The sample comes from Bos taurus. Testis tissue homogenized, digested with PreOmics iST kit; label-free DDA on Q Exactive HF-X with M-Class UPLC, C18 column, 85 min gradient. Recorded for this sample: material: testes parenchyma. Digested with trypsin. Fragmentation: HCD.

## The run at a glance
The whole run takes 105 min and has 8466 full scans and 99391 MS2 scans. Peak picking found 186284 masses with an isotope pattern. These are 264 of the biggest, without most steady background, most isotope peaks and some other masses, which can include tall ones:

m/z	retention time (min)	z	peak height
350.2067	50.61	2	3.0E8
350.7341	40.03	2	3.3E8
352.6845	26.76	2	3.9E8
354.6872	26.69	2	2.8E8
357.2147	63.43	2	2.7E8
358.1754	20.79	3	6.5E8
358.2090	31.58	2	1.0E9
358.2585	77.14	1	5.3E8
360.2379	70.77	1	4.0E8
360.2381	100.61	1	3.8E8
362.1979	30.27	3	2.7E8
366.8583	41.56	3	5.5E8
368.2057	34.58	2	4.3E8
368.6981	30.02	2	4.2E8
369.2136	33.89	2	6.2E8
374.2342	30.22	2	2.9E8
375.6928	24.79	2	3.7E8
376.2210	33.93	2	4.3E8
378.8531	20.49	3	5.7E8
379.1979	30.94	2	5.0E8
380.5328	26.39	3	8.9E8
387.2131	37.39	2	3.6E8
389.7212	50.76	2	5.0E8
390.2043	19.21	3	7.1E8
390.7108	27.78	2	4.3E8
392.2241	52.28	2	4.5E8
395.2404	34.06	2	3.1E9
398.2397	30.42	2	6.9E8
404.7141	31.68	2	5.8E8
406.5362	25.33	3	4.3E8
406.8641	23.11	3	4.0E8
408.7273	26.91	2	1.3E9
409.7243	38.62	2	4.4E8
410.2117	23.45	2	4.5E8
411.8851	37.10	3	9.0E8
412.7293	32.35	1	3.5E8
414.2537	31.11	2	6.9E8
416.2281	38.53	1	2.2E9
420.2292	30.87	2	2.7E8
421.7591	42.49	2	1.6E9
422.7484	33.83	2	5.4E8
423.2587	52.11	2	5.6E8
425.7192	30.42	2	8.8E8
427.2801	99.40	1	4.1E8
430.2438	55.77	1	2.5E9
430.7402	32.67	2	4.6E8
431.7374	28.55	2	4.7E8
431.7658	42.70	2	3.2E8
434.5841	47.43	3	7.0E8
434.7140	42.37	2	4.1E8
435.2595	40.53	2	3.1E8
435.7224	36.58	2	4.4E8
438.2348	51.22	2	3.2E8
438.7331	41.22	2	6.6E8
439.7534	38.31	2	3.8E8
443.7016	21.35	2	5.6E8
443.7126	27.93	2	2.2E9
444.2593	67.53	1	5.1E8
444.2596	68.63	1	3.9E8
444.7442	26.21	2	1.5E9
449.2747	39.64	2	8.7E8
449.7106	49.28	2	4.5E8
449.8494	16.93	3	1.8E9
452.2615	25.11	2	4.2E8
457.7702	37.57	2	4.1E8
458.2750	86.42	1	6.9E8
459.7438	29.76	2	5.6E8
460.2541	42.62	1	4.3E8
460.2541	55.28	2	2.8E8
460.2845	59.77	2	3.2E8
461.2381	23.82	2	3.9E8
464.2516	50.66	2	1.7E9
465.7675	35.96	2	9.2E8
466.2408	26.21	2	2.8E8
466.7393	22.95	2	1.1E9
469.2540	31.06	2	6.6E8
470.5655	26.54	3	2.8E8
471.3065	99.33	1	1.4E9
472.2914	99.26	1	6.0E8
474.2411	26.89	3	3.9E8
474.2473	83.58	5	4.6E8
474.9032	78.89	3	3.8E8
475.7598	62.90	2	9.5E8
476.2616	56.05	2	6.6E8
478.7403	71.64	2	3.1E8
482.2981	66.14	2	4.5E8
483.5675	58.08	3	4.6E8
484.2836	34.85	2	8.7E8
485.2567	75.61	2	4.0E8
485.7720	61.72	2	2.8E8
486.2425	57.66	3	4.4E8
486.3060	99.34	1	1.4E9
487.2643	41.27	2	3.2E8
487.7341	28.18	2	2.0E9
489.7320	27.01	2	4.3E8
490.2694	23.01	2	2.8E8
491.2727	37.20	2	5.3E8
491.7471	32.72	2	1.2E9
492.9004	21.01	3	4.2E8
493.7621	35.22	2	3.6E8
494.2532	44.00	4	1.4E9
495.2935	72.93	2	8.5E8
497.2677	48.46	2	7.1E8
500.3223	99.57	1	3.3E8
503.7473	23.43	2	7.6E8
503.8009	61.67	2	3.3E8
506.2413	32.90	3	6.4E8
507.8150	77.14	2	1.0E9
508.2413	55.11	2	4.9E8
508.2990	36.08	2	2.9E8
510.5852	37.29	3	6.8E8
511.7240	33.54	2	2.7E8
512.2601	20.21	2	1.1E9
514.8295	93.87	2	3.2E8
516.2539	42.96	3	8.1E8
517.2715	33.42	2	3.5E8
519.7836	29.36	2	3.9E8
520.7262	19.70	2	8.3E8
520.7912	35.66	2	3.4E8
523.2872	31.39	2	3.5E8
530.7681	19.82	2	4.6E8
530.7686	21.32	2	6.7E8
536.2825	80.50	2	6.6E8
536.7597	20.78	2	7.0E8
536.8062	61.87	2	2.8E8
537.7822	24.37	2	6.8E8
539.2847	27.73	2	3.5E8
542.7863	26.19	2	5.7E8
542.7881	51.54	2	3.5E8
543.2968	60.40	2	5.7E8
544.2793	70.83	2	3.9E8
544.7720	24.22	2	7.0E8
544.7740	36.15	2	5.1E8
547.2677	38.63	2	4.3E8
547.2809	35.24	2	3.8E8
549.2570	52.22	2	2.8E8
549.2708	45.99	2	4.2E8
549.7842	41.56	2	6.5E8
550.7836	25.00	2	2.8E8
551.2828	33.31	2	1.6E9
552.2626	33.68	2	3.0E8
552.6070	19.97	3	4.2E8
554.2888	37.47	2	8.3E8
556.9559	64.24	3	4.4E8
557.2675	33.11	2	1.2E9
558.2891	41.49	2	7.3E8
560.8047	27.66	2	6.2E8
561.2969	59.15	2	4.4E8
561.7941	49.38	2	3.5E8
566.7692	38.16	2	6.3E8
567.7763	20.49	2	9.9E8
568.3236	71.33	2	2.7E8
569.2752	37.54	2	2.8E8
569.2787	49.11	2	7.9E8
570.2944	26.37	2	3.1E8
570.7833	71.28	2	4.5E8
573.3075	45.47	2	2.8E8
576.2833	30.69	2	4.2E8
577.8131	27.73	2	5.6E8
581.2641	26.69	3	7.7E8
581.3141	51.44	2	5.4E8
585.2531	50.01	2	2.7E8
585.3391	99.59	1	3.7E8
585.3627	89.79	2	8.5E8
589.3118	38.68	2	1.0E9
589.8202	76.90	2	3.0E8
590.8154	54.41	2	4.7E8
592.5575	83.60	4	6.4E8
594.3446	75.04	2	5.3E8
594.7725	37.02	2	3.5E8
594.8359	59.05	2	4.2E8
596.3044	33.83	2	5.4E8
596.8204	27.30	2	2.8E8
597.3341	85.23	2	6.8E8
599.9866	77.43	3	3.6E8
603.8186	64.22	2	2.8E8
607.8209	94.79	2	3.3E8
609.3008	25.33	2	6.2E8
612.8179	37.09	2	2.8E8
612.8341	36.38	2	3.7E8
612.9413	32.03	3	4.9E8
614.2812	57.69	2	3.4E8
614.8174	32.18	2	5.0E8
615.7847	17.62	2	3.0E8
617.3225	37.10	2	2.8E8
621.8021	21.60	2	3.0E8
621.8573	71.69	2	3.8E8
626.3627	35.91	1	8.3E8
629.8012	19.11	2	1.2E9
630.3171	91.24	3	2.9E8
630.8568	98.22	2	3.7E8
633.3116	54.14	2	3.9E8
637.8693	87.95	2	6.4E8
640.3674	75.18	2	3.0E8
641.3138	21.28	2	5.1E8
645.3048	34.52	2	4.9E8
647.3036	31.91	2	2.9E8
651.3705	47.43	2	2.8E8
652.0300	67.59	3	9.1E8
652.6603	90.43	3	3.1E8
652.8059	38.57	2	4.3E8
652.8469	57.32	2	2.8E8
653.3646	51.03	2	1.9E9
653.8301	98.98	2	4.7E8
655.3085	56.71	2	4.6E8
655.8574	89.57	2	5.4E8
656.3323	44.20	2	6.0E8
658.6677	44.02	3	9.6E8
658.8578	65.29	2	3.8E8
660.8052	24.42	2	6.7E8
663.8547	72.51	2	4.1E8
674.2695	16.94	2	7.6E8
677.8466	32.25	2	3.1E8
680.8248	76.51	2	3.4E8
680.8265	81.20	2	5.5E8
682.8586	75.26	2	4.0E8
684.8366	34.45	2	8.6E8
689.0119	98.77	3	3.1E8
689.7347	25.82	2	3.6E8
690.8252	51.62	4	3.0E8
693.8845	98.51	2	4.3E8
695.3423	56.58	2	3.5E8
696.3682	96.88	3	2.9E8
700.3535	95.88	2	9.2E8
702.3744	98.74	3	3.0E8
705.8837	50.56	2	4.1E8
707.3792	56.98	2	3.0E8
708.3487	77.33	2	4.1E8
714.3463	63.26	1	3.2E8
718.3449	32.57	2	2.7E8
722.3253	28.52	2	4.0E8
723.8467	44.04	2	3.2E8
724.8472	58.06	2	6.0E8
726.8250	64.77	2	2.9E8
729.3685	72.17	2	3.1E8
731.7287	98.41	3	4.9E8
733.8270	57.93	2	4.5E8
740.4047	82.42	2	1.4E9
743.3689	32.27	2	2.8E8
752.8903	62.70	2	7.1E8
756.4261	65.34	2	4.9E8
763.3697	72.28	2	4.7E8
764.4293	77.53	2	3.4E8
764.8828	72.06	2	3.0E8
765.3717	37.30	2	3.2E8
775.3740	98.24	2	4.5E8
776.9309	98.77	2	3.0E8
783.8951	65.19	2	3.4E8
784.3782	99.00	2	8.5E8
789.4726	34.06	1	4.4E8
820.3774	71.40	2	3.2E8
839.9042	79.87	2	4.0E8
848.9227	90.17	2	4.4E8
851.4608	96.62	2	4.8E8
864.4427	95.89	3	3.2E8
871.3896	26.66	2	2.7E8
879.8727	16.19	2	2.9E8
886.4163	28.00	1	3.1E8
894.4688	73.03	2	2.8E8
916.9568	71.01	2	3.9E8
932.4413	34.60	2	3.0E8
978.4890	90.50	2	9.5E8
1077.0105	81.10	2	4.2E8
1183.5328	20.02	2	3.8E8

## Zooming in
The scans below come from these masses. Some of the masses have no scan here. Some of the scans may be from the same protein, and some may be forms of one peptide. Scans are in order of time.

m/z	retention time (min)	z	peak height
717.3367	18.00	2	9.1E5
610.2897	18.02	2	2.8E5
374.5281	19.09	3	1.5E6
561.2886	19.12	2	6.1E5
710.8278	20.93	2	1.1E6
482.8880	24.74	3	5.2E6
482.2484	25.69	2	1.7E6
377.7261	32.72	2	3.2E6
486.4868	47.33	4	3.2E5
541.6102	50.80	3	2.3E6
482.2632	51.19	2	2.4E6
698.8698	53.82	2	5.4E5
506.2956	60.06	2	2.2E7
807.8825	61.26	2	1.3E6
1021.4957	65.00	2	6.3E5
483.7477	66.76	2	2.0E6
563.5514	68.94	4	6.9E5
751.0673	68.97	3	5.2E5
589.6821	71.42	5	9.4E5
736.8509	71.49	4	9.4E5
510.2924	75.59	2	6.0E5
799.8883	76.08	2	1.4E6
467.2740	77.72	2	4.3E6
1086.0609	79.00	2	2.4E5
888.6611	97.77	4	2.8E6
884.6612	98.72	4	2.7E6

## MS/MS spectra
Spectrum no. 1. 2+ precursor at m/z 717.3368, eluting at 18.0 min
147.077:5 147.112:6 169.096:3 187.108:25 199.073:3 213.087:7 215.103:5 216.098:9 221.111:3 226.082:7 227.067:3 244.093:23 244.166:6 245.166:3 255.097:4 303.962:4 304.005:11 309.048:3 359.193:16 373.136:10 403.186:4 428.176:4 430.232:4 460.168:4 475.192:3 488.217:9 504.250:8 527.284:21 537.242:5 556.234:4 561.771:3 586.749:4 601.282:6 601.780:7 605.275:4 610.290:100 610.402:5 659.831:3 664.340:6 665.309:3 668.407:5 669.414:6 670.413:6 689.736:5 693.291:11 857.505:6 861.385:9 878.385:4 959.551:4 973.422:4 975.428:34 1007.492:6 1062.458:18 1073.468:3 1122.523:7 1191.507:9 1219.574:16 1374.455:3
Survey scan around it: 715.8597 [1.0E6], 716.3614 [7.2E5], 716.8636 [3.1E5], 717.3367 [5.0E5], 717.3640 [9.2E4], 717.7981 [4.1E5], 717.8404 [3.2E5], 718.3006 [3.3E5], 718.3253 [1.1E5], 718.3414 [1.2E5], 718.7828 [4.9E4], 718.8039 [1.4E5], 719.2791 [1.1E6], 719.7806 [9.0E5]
Explained peaks: y1 +K 147.112; y3 +PD 359.193; y4 +A 430.232; y5 +P 527.284; y6 +H 664.340; y9 +SQQ 1007.492; y9^2 504.250; y10 +D 1122.523; y10^2 561.771; y11 +P 1219.574; y11^2 610.290; y12^2 +V 659.831; b2 +DV 215.103; y11-H2O^2 601.282; y11-NH3^2 601.780; a2 187.108; internal-PA 169.096; internal-PD 213.087; internal-SQ 216.098; internal-PDSQ 428.176; internal-PDSQQ 556.234
Top candidate: DVPDSQQHPAPDK (prob. 0.99)
Looks chimeric with: NEESPASDEAEEK (2+, m/z 717.80): b2 244.093; b3 373.136; b4 460.168; y5 605.275; y9 975.428; y10 1062.458; y11 1191.507

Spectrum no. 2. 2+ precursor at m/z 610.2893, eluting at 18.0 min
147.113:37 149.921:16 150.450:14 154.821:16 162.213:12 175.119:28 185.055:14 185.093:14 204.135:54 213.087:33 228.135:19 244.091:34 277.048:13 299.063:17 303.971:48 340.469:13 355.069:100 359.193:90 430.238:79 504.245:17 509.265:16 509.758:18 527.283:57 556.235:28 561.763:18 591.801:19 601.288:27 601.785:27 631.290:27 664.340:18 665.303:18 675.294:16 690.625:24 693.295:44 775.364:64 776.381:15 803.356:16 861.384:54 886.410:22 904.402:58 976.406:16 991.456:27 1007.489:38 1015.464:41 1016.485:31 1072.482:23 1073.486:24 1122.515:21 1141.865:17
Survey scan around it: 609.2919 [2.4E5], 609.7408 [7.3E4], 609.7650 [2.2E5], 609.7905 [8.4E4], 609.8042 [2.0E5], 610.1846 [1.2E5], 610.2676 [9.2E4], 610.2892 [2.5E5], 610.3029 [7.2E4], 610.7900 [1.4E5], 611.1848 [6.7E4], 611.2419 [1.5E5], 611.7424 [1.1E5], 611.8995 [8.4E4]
Compared with scan 1, this peptide measures about 214.10 Da lighter. The two peak together, so the shorter may have broken off the longer in the ion source. Recurring here: scan 1's y1, y3, y5, y6, y9, y9^2, y10 and y10^2.
Explained peaks: y1 +K 147.113; y3 +PD 359.193; y5 +PA 527.283; y6 +H 664.340; y9 +SQQ 1007.489; y9^2 504.245; y10 +D 1122.515; y10^2 561.763; b2 +PD 213.087; b5 +SQQ 556.235; b6 +H 693.295; b8 +PA 861.384; a2 185.093; a6 665.303; prec-H2O^2 601.288; prec-H2O^2 iso1 601.785
Top candidate: PDSQQHPAPDK (prob. 0.99)

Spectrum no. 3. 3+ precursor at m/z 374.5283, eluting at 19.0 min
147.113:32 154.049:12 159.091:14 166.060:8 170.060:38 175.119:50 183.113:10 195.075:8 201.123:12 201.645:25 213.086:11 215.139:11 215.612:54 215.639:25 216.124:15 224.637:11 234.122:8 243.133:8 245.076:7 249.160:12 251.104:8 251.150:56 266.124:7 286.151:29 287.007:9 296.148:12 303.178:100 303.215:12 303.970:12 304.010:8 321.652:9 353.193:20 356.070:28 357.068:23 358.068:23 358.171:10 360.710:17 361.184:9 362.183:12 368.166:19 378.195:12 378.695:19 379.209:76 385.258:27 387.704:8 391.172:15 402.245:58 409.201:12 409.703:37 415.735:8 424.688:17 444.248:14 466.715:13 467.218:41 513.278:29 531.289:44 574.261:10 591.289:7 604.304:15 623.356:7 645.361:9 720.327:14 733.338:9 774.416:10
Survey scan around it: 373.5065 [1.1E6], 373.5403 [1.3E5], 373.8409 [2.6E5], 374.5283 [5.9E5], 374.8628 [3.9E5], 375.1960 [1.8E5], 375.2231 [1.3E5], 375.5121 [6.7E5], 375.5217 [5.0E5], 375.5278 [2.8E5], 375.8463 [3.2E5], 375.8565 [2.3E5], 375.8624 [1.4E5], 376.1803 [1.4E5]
Explained peaks: y1 +R 175.119; y2 +Q 303.178; y3 +V 402.245; y4 +E 531.289; b2 +LH 251.150; b3 +Q 379.209; b5 +PD 591.289; b5^2 296.148; b6 +E 720.327; y2-NH3 286.151; y4-H2O 513.278; b3-NH3 362.183; b5-NH3 574.261
Top candidate: LHQPDEVQR (prob. 0.99)

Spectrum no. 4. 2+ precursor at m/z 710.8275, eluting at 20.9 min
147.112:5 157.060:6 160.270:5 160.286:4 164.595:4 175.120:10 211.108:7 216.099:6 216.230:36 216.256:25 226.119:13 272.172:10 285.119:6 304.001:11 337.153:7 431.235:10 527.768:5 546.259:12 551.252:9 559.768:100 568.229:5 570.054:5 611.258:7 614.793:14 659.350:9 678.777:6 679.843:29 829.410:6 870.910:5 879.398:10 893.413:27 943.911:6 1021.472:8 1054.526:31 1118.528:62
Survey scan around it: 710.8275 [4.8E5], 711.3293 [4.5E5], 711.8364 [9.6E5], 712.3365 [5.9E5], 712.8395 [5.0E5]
Explained peaks: y1 +R 175.120; y3 +QQ 431.235; y4 +D 546.259; y5 +L 659.350; y7 +SM[Oxidation] 893.413; y8 +Q 1021.472; y9 +P 1118.528; y9^2 559.768; y9-CH4SO 1054.526; y9-CH4SO^2 527.768; y9-NH3^2 551.252; y10-H2O^2 614.793; b2-H2O 157.060; b3-H2O 285.119; internal-SQ 216.099; internal-QP 226.119
Top candidate: SSQPQSM[Oxidation]LDQQR (prob. 0.99)

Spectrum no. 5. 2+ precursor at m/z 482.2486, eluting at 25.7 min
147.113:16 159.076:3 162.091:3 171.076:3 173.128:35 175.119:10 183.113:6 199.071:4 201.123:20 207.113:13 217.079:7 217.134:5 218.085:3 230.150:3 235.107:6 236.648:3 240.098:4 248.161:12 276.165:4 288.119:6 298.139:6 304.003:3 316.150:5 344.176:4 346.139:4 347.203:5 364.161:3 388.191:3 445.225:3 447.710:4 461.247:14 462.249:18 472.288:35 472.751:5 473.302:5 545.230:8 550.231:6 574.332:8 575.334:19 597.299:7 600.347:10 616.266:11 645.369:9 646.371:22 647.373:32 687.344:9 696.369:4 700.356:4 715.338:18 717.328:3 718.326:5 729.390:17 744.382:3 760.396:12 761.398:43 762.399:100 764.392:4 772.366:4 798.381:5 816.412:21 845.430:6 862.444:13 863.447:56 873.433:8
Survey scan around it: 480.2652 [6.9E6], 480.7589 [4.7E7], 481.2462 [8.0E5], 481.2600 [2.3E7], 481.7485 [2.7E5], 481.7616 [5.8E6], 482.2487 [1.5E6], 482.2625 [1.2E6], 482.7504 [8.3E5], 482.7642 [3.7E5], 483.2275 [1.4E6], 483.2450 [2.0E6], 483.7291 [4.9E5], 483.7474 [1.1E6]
Explained peaks: y1 +R 175.119; y2 +T 276.165; y4 +PV 472.288; y4^2 236.648; y5 +Q 600.347; y6 +E 729.390; y7 +S 816.412; b2 +FS 235.107; b3-H2O 346.139; a2 207.113
Top candidate: FSEQPVTR (prob. 0.99)
Looks chimeric with: VTDALNATR (2+, m/z 480.76): b2 201.123; b3 316.150; y3 347.203; y4 461.247; y5 574.332; y6 645.369; y7 760.396

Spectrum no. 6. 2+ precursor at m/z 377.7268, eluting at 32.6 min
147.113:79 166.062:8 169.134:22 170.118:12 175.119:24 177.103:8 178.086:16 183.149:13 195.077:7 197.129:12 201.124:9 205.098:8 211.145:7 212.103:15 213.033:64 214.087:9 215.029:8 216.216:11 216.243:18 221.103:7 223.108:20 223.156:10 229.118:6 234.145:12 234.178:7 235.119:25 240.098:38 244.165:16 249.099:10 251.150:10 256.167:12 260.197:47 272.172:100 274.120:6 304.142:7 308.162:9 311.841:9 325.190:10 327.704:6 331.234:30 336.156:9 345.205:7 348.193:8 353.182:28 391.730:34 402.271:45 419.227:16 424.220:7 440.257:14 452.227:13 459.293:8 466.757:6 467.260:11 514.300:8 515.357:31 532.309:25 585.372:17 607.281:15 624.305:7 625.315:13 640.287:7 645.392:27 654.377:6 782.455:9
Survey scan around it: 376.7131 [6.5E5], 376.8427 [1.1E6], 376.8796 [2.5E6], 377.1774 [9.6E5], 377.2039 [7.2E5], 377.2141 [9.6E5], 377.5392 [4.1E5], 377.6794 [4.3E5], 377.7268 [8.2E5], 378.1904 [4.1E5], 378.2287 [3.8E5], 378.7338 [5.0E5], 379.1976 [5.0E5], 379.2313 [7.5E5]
Explained peaks: y1 +K 147.113; y2 +L 260.197; y3 +A 331.234; y4 +A 402.271; y5 +I 515.357; b2 +[Gln->pyro-Glu]-QQ 240.098; b3 +I 353.182; b4 +A 424.220; b3-NH3 336.156; a2 212.103; a3 325.190; internal-IAA 256.167
Top candidate: [Gln->pyro-Glu]-QQIAALK (prob. 0.99)

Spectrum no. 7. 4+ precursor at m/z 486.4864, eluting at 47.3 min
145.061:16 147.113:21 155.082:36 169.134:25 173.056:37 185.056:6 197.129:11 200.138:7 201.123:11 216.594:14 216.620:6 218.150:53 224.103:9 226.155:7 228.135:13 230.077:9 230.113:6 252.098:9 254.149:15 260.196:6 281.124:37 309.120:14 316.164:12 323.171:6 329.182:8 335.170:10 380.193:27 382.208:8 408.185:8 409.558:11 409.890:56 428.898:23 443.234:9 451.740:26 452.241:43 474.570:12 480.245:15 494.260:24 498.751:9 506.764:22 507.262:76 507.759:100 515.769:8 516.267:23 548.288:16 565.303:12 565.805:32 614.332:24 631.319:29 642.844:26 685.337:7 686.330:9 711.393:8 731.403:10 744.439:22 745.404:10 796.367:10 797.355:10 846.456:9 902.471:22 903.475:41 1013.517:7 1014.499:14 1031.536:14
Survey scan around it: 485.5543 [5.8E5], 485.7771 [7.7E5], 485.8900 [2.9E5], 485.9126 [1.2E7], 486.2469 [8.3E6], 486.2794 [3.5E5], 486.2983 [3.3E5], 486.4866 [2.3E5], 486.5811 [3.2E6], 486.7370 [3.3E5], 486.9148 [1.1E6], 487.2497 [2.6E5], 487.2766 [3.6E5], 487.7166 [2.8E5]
Explained peaks: y6 631.319; y6^2 316.164; y9 +GTL 902.471; y9^2 451.740; y10^2 +E 516.267; y9-NH3^2 443.234; y10-H2O 1013.517; y10-NH3 1014.499; y10-H2O^2 507.262; y10-NH3^2 507.759
Top candidate: GHPC[Carbamidomethyl]FLAEEGTLGGVWGR (prob. 0.60)

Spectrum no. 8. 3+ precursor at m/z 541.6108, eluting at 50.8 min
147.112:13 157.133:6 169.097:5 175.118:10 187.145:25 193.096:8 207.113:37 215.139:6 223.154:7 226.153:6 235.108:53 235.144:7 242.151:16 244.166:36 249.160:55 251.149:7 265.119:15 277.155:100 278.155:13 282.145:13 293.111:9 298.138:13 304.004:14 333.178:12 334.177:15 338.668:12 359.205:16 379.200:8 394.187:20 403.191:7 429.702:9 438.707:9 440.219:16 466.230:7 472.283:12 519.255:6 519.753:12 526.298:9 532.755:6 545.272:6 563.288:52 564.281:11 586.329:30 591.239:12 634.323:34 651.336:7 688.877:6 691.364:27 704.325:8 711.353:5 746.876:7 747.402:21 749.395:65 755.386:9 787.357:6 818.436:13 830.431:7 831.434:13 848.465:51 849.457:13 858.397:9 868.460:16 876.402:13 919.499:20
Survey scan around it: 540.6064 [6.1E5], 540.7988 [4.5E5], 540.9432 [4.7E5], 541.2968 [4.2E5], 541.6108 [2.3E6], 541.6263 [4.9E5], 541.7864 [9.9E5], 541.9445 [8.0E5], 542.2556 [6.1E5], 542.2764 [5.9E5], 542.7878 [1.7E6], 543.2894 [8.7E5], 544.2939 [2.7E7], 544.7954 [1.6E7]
Explained peaks: y1 +K 147.112; y2 +M 278.155; y3 +T 379.200; y4 +S 466.230; y5 +P 563.288; y5^2 282.145; y6 +A 634.323; y7 +L 747.402; y8 +A 818.436; y9 +T 919.499; b4 591.239; b5 +I 704.325; b6^2 +T 403.191; b7 +A 876.402; b7^2 438.707; y5-H2O 545.272; b6-H2O 787.357; b6-H2O^2 394.187; b7-H2O 858.397; b7-H2O^2 429.702
Top candidate: M[Oxidation]QK[Carboxymethyl]EITALAPSTMK (prob. 0.70)

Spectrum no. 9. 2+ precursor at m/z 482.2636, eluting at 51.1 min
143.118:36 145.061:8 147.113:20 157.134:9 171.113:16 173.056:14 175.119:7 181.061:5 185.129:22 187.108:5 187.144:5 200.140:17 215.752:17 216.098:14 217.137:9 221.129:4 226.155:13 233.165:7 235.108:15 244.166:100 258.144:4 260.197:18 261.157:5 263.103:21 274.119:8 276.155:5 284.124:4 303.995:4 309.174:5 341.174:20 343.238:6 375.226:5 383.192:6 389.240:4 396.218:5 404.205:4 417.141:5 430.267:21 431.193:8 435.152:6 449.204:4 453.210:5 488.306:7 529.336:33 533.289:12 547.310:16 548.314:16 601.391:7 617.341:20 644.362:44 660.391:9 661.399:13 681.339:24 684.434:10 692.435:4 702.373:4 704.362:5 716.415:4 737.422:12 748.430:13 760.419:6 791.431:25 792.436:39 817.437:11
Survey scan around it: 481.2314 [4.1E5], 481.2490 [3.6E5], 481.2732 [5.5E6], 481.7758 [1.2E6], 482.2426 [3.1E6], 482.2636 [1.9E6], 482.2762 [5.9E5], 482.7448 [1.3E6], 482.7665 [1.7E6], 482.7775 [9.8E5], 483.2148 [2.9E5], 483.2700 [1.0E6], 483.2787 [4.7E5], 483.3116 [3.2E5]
Explained peaks: y1 +K 147.113; y2 +L 260.197; y3 +D 375.226; y4 +L 488.306; y5 +I 601.391; y6 +M[Oxidation] 748.430; b2 +SQ 216.098; y6-CH4SO 684.434
Top candidate: SQM[Oxidation]ILDLK (prob. 0.90)

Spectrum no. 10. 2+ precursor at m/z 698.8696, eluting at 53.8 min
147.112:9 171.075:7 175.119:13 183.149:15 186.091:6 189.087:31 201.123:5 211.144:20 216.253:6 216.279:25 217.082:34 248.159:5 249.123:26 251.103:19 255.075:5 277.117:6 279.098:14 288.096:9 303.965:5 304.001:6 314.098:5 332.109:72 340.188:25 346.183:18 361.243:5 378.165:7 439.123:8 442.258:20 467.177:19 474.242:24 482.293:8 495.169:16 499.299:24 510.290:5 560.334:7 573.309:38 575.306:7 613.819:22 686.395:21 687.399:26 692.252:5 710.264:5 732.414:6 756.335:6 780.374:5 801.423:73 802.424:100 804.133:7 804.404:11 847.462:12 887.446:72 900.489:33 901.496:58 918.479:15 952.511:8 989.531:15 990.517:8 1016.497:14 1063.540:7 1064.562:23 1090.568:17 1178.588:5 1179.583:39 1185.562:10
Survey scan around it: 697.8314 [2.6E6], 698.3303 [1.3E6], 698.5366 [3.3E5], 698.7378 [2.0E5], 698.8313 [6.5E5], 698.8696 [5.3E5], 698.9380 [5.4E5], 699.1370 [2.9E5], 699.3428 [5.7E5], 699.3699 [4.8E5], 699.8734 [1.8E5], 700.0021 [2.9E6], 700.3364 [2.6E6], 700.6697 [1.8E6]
Explained peaks: y1 +K 147.112; y8 887.446; y9 +E 1016.497; y11^2 +PL 613.819; b5 510.290
Top candidate: GLPLEPGTQVEEK (prob. 0.90)
Looks chimeric with: SEDYVDIVQGNR (2+, m/z 697.83): y1 175.119; b2 217.082; b3 332.109; y3 346.183; y4 474.242; b4 495.169; y5 573.309; y6 686.395; y7 801.423; y8 900.489

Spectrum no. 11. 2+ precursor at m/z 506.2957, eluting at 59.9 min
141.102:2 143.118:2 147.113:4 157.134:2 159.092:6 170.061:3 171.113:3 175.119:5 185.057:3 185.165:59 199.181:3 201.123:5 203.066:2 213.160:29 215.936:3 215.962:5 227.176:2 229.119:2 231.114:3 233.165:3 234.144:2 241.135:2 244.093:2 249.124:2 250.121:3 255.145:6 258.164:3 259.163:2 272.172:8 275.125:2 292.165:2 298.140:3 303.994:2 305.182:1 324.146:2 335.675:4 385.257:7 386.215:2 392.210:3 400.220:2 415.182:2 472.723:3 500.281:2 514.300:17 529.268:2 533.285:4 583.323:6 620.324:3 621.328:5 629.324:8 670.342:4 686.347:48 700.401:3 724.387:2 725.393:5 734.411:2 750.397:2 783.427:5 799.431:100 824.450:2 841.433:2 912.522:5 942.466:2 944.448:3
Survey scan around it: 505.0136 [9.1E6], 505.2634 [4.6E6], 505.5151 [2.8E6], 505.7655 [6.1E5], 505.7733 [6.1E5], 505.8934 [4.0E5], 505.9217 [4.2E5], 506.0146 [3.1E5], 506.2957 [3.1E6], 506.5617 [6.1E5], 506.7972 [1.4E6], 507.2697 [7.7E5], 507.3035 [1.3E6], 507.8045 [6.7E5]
Explained peaks: y1 +R 175.119; y2 +P 272.172; y3 +L 385.257; y4 +E 514.300; y5 +D 629.324; y6 +G 686.347; y7 +L 799.431; y7^2 400.220; y8 +I 912.522; b2 +VI 213.160; y2-NH3 255.145; a2 185.165; internal-LG-CO 143.118; internal-LG 171.113; internal-IL-CO 199.181; internal-IL 227.176; internal-LGDE 415.182
Top candidate: VILGDELPR (prob. 0.99)

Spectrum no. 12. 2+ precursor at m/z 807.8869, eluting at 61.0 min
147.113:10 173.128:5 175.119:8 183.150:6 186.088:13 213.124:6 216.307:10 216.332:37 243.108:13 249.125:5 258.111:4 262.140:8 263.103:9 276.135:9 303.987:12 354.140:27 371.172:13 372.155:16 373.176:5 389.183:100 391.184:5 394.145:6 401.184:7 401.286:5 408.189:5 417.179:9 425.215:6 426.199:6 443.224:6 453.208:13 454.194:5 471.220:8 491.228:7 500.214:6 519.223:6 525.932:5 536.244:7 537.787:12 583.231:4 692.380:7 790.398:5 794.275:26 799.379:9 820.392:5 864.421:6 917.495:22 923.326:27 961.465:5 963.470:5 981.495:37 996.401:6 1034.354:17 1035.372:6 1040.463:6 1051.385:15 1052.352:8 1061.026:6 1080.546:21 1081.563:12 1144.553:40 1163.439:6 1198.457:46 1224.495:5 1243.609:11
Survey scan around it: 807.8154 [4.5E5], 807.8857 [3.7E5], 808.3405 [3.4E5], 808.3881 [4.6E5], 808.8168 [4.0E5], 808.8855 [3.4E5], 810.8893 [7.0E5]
Explained peaks: y1 +R 175.119; y3 +LI 401.286; y6 +SGM[Oxidation] 692.380; y9 +GTM 981.495; y10 +Y 1144.553; y11 +V 1243.609; b4 372.155; b5 +V 471.220; y9-CH4SO 917.495; y9-H2O 963.470; y10-CH4SO 1080.546; b4-H2O 354.140; b5-H2O 453.208; b5-NH3 454.194; a5 443.224; prec-NH3^2 799.379; internal-GGQ 243.108
Top candidate: EGGQVYGTMSGM[Oxidation]LIR (prob. 0.80) or EGGQVYGTM[Oxidation]SGMLIR (prob. 0.10)

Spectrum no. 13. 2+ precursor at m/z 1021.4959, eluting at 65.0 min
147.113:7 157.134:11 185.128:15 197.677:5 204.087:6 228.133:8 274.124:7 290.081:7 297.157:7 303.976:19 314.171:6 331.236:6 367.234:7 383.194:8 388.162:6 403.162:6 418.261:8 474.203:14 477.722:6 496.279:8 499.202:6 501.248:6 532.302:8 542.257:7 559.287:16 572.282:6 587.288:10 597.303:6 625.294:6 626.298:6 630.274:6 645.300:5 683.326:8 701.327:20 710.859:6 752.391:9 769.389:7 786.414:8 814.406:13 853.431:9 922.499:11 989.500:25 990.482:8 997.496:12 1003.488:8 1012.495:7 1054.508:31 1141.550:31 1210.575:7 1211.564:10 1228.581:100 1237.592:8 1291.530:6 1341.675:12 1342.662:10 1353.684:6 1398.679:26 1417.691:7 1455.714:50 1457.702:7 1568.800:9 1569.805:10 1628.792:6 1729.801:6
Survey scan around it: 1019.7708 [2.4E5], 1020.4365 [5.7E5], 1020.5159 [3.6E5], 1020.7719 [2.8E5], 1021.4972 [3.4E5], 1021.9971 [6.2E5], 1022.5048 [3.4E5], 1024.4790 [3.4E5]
Explained peaks: y1 +K 147.113; y3 +AL 331.236; y4 +S 418.261; y5 +N 532.302; y7 +GY 752.391; y8 +T 853.431; y10 +GS 997.496; y11 +G 1054.508; y12 +S 1141.550; y13 +S 1228.581; y14 +I 1341.675; y15 +G 1398.679; y16 +G 1455.714; y17 +L 1568.800; b2 +AL 185.128; b3 +E 314.171; b4 +C[Carbamidomethyl] 474.203; b5 +L 587.288; b7 +GG 701.327; b8 +I 814.406; y13-H2O 1210.575; y13-NH3 1211.564; b6-H2O 626.298; b7-H2O 683.326; a2 157.134; a5 559.287; a8 786.414; prec-H2O^2 1012.495; internal-LGG 228.133; internal-C[Carbamidomethyl]L 274.124; internal-EC[Carbamidomethyl] 290.081; internal-C[Carbamidomethyl]LGG 388.162; internal-LEC[Carbamidomethyl] 403.162; y17 iso1 1569.805
Top candidate: ALEC[Carbamidomethyl]LGGISSGGSTGYNSALK (prob. 0.75)

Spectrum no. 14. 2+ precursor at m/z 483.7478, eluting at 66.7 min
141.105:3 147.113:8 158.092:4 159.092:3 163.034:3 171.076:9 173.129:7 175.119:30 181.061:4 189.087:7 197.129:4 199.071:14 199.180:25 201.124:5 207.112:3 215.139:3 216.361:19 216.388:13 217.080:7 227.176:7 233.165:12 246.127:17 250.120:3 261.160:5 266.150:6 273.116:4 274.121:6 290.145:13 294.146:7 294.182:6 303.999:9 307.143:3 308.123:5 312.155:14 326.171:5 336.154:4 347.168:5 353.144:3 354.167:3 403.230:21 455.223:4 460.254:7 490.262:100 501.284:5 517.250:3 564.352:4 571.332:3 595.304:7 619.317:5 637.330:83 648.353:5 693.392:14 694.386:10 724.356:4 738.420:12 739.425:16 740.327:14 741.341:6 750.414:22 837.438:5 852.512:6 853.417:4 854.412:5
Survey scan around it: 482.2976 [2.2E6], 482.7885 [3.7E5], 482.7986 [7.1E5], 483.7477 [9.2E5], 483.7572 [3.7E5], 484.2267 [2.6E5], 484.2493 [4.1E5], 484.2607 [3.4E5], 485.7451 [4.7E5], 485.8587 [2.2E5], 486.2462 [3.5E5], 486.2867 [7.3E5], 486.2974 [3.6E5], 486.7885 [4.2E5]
Explained peaks: y1 +R 175.119; y2 +D 290.145; y3 +L 403.230; y4 +S 490.262; y5 +F 637.330; y6 +L 750.414; y7 +S 837.438; b2 +ES 217.080; y1-NH3 158.092; y2-NH3 273.116; y5-H2O 619.317; b2-H2O 199.071; b3-H2O 312.155; a2 189.087; internal-SL-CO 173.129; internal-SL 201.124; internal-LF-CO 233.165; internal-LF 261.160
Top candidate: ESLFSLDR (prob. 0.99)

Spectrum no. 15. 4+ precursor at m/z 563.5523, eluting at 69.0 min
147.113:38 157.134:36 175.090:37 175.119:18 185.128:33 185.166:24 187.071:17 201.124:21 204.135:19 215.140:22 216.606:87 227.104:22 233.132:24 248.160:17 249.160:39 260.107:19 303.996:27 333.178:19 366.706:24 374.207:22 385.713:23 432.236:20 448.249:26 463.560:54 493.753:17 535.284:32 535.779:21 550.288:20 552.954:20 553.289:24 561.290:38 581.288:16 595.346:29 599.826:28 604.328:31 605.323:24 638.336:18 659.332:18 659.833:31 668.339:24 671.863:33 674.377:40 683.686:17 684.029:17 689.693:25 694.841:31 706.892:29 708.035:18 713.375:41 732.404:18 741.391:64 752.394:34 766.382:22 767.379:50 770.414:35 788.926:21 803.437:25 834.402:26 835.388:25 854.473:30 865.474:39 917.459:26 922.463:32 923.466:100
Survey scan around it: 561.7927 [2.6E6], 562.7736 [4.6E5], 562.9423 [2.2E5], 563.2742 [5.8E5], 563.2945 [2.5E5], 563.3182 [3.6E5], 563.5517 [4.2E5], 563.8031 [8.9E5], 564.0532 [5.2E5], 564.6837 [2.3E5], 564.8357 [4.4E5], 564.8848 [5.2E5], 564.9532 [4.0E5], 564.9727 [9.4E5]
Explained peaks: y1 +K 147.113; y2 +T 248.160; y5 +FSL 595.346; y6 +H 732.404; y6^2 366.706; y7 +A 803.437; y11^2 638.336; y17^3 689.693; y18^3 +A 713.375; y18^4 535.284; b2 +LA 185.128; b9^2 553.289; b11^2 +ET 668.339; b14^3 +LAH 552.954; b11-H2O^2 659.332; b11-NH3^2 659.833; a2 157.134; internal-QHRQ 550.288
Top candidate: LAEQHRQIEETLAHFSLTK (prob. 0.99)

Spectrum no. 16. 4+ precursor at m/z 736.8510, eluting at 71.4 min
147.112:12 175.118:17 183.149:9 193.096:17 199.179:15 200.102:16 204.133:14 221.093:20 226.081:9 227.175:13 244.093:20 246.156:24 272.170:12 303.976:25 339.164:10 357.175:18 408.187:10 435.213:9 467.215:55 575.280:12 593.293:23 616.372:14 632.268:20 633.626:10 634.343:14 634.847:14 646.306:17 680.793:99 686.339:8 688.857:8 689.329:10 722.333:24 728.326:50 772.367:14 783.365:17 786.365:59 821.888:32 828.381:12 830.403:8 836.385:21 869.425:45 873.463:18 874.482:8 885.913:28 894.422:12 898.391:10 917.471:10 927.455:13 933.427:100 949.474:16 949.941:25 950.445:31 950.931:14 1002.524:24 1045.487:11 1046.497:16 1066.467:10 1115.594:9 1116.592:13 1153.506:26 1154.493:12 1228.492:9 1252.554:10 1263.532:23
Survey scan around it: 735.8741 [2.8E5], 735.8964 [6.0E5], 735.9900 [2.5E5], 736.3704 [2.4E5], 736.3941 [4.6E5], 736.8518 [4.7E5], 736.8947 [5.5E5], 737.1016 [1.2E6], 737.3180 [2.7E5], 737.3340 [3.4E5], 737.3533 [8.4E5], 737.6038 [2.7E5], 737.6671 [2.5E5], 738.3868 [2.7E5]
Explained peaks: y1 +R 175.118; y5 689.329; y6 +M[Oxidation] 836.385; y7 +P 933.427; y7^2 467.215; y8 +L 1046.497; b2 +DQ 244.093; b12^2 722.333; b13^2 +Q 786.365; b14^2 +A 821.888; b15^2 +Q 885.913; b16^2 +Q 949.941; b16^3 633.626; y7-CH4SO 869.425; y7-CH4SO^2 435.213; b2-H2O 226.081; b16^2 iso1 950.445
Top candidate: DQHDTFFLRDPAQAQQLPM[Oxidation]DYVHR (prob. 0.90)

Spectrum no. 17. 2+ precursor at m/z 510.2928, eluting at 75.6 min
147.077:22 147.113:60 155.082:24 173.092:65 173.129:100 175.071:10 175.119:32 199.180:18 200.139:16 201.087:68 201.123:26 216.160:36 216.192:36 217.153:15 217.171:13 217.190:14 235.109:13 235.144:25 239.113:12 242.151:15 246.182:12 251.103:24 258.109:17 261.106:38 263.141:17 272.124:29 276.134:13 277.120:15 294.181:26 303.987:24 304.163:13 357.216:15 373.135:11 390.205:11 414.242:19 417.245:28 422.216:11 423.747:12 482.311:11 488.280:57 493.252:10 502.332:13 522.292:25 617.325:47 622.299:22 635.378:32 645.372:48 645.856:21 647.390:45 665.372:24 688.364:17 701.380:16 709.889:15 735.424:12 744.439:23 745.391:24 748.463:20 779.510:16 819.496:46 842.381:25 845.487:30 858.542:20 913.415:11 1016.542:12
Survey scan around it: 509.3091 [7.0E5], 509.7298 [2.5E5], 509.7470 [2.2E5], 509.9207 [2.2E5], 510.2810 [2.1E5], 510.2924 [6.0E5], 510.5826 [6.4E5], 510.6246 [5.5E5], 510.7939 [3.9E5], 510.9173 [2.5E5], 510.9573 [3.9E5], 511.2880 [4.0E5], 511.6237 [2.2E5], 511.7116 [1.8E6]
Explained peaks: y1 +K 147.113; y2 +V 246.182; y4 +FE 522.292; y5 +L 635.378; y6 +L 748.463; y7 +A 819.496; b2 +AE 201.087; b3 +A 272.124; y3-H2O 357.216; a2 173.092; internal-LFE 390.205
Top candidate: AEALLFEVK (prob. 0.99)

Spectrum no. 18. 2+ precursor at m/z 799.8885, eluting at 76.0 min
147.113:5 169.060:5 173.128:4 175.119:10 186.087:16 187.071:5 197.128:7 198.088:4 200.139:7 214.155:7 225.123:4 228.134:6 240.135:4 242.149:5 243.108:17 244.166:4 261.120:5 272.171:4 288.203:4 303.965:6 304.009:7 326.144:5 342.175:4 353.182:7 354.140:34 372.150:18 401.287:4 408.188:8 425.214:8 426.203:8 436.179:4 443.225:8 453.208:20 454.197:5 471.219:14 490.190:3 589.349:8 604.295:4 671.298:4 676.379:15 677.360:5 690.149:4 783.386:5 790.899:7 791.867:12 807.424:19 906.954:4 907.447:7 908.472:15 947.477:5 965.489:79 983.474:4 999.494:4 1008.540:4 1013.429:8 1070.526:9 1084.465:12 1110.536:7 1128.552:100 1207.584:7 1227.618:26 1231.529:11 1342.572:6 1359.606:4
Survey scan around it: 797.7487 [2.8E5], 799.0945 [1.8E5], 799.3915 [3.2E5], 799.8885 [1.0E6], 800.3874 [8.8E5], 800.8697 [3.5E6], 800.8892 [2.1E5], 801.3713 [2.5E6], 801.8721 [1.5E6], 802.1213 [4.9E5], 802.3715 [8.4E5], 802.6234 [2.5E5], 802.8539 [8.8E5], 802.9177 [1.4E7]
Explained peaks: y1 +R 175.119; y2 +I 288.203; y3 +L 401.287; y5 +GM 589.349; y6 +S 676.379; y7 +M 807.424; y8 +T 908.472; y9 +G 965.489; y10 +Y 1128.552; y11 +V 1227.618; b2 +EG 187.071; b4 +GQ 372.150; b5 +V 471.219; y9-H2O 947.477; y10-H2O 1110.536; b2-H2O 169.060; b4-H2O 354.140; b5-H2O 453.208; b5-NH3 454.197; a5 443.225; internal-GQ 186.087; internal-QV-CO 200.139; internal-QV 228.134; internal-GGQ 243.108; internal-GGQV 342.175
Top candidate: EGGQVYGTMSGMLIR (prob. 0.99)

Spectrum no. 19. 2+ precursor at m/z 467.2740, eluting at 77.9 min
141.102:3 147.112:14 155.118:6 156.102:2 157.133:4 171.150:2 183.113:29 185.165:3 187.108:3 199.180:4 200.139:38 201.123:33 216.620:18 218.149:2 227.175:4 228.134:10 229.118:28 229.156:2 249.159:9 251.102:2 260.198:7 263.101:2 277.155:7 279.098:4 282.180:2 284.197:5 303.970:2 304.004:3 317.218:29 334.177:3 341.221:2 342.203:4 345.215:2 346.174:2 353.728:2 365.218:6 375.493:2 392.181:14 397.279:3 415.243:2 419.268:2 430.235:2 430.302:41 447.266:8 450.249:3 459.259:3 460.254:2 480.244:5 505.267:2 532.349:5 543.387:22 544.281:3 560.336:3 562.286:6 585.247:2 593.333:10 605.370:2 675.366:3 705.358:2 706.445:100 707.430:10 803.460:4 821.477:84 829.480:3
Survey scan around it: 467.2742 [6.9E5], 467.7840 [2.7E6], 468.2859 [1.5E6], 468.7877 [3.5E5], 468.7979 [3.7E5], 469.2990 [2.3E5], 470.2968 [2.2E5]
Explained peaks: y1 +K 147.112; y2 +A 218.149; y3 +F 365.218; y4 +D 480.244; y5 +I 593.333; b2 +NI 228.134; b3 +L 341.221; y2-NH3 201.123; a2 200.139
Top candidate: NILIDFAK (prob. 0.99)

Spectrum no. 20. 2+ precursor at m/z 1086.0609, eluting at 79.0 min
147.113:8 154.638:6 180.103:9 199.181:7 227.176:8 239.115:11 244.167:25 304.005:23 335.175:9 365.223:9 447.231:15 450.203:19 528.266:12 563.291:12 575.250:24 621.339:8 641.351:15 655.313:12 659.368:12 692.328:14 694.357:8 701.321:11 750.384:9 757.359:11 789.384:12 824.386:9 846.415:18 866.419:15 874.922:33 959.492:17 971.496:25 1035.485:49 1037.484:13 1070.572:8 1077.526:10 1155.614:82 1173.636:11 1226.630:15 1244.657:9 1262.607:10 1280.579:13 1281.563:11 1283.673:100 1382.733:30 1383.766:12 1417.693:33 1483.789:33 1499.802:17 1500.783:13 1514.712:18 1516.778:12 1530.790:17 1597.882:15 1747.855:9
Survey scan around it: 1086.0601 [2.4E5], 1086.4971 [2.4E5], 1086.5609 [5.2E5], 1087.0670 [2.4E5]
Explained peaks: y5 447.231; y9 846.415; y10 +I 959.492; y12 +PV 1155.614; y14 +GA 1283.673; y16 +TV 1483.789; b5 575.250; b7 +LT 789.384; b14 1382.733
Top candidate: IM[Oxidation]DQALTVGAPVIGLNDSGGAR (prob. 0.90)

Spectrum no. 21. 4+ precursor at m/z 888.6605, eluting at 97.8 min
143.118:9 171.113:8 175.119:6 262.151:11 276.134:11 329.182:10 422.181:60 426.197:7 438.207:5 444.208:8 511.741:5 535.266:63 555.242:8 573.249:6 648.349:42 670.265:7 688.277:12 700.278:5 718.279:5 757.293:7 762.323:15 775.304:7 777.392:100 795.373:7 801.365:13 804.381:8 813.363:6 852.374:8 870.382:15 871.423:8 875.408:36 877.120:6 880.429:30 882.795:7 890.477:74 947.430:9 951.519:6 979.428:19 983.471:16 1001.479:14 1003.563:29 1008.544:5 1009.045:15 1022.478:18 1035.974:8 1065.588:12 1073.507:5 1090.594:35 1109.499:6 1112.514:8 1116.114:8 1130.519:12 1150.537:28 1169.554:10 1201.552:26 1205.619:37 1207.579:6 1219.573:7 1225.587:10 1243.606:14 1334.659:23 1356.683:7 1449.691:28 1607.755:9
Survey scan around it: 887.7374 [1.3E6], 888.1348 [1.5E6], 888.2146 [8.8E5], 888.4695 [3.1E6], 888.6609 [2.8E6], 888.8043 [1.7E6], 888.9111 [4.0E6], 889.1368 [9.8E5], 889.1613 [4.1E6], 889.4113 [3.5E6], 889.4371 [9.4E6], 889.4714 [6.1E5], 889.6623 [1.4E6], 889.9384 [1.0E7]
Explained peaks: none
Top candidate: no reliable match

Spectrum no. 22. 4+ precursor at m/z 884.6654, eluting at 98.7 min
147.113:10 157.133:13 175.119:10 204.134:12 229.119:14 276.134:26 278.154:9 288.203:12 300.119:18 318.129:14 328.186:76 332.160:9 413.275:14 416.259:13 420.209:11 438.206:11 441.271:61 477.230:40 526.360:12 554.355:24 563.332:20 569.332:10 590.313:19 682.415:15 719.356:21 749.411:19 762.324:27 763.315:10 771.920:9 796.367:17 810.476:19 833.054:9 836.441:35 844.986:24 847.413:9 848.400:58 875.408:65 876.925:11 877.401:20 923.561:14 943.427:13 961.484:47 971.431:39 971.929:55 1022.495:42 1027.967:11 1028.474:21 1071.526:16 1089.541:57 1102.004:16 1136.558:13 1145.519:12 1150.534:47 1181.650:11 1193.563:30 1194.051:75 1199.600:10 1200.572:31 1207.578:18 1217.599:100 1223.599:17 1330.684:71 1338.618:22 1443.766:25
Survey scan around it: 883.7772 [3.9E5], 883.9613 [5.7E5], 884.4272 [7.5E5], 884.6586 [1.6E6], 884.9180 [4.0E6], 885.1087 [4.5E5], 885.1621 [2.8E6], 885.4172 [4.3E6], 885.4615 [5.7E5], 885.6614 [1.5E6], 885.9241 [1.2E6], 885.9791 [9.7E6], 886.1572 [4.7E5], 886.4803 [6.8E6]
Explained peaks: y1 +K 147.113; y2 +M 278.154; y10 1207.578; y15^2 877.401; y17^2 +GM 971.431; y18^2 +L 1027.967; b6 762.324; b7 +L 875.408; b7^2 438.206; b9 +FQ 1150.534; a7 847.413; internal-PSF 332.160; y17^2 iso1 971.929; y18^2 iso1 1028.474
Top candidate: FR[Deamidated]C[Carbamidomethyl]PEALFQPSFLGMESC[Carbamidomethyl]GIHETTFNSIMK (prob. 0.25)

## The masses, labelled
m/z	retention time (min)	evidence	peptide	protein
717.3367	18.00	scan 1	DVPDSQQHPAPDK	BRD4
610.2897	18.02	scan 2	PDSQQHPAPDK	BRD4
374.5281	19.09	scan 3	LHQPDEVQR	ENTPD5
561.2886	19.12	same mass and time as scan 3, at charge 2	LHQPDEVQR	ENTPD5
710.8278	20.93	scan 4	SSQPQSM[Oxidation]LDQQR	BRD4
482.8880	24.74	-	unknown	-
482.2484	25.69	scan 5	FSEQPVTR	GIMAP8
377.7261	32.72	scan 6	[Gln->pyro-Glu]-QQIAALK	PARP3
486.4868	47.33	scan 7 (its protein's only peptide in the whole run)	GHPC[Carbamidomethyl]FLAEEGTLGGVWGR (uncertain)	POLRMT, if the peptide is right (rests on one peptide)
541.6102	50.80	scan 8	M[Oxidation]QK[Carboxymethyl]EITALAPSTMK (uncertain)	ACTG1 (or a close relative), if the peptide is right
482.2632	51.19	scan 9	SQM[Oxidation]ILDLK	TXNDC15
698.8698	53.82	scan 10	GLPLEPGTQVEEK	ARHGAP31
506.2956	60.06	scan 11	VILGDELPR	PSMB9
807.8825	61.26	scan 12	EGGQVYGTMSGM[Oxidation]LIR (site uncertain)	PSMB9
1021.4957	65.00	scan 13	ALEC[Carbamidomethyl]LGGISSGGSTGYNSALK (uncertain)	-
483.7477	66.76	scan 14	ESLFSLDR	TXNDC15
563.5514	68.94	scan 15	LAEQHRQIEETLAHFSLTK	HK1
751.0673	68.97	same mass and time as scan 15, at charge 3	LAEQHRQIEETLAHFSLTK	HK1
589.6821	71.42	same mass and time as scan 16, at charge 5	DQHDTFFLRDPAQAQQLPM[Oxidation]DYVHR	FARSA
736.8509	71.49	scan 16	DQHDTFFLRDPAQAQQLPM[Oxidation]DYVHR	FARSA
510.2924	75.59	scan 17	AEALLFEVK	ENTPD5
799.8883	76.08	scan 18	EGGQVYGTMSGMLIR	PSMB9
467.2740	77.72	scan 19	NILIDFAK	HK1
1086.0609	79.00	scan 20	IM[Oxidation]DQALTVGAPVIGLNDSGGAR	PCCB
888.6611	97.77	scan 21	unknown	-
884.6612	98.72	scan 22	FR[Deamidated]C[Carbamidomethyl]PEALFQPSFLGMESC[Carbamidomethyl]GIHETTFNSIMK (only a guess)	ACTG1 (or a close relative), if the peptide is right

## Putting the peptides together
- Scans 1, 2 and 4: 3 peptides of Bromodomain-containing protein 2 (BRD4, E1BNS3). These scans cover residues 334-346 and 1319-1330 of its 1367 residues.
- Scans 3 and 17: 2 peptides of Ectonucleoside triphosphate diphosphohydrolase 5 (ENTPD5, E1BPW0). These scans cover residues 144-152 and 319-327 of its 432 residues.
- Scans 9 and 14: 2 peptides of 4a-hydroxytetrahydrobiopterin dehydratase (TXNDC15, A0A3Q1NK96). These scans cover residues 116-123 and 295-302 of its 384 residues.
- Scans 11, 12 and 18: 2 peptides of Proteasome subunit beta type-9 (PSMB9, Q3SZC2). These scans cover residues 127-141 and 207-215 of its 219 residues.
- Scans 15 and 19: 2 peptides of hexokinase (HK1, A0A3Q1M0F0). These scans cover residues 541-559 and 834-841 of its 995 residues.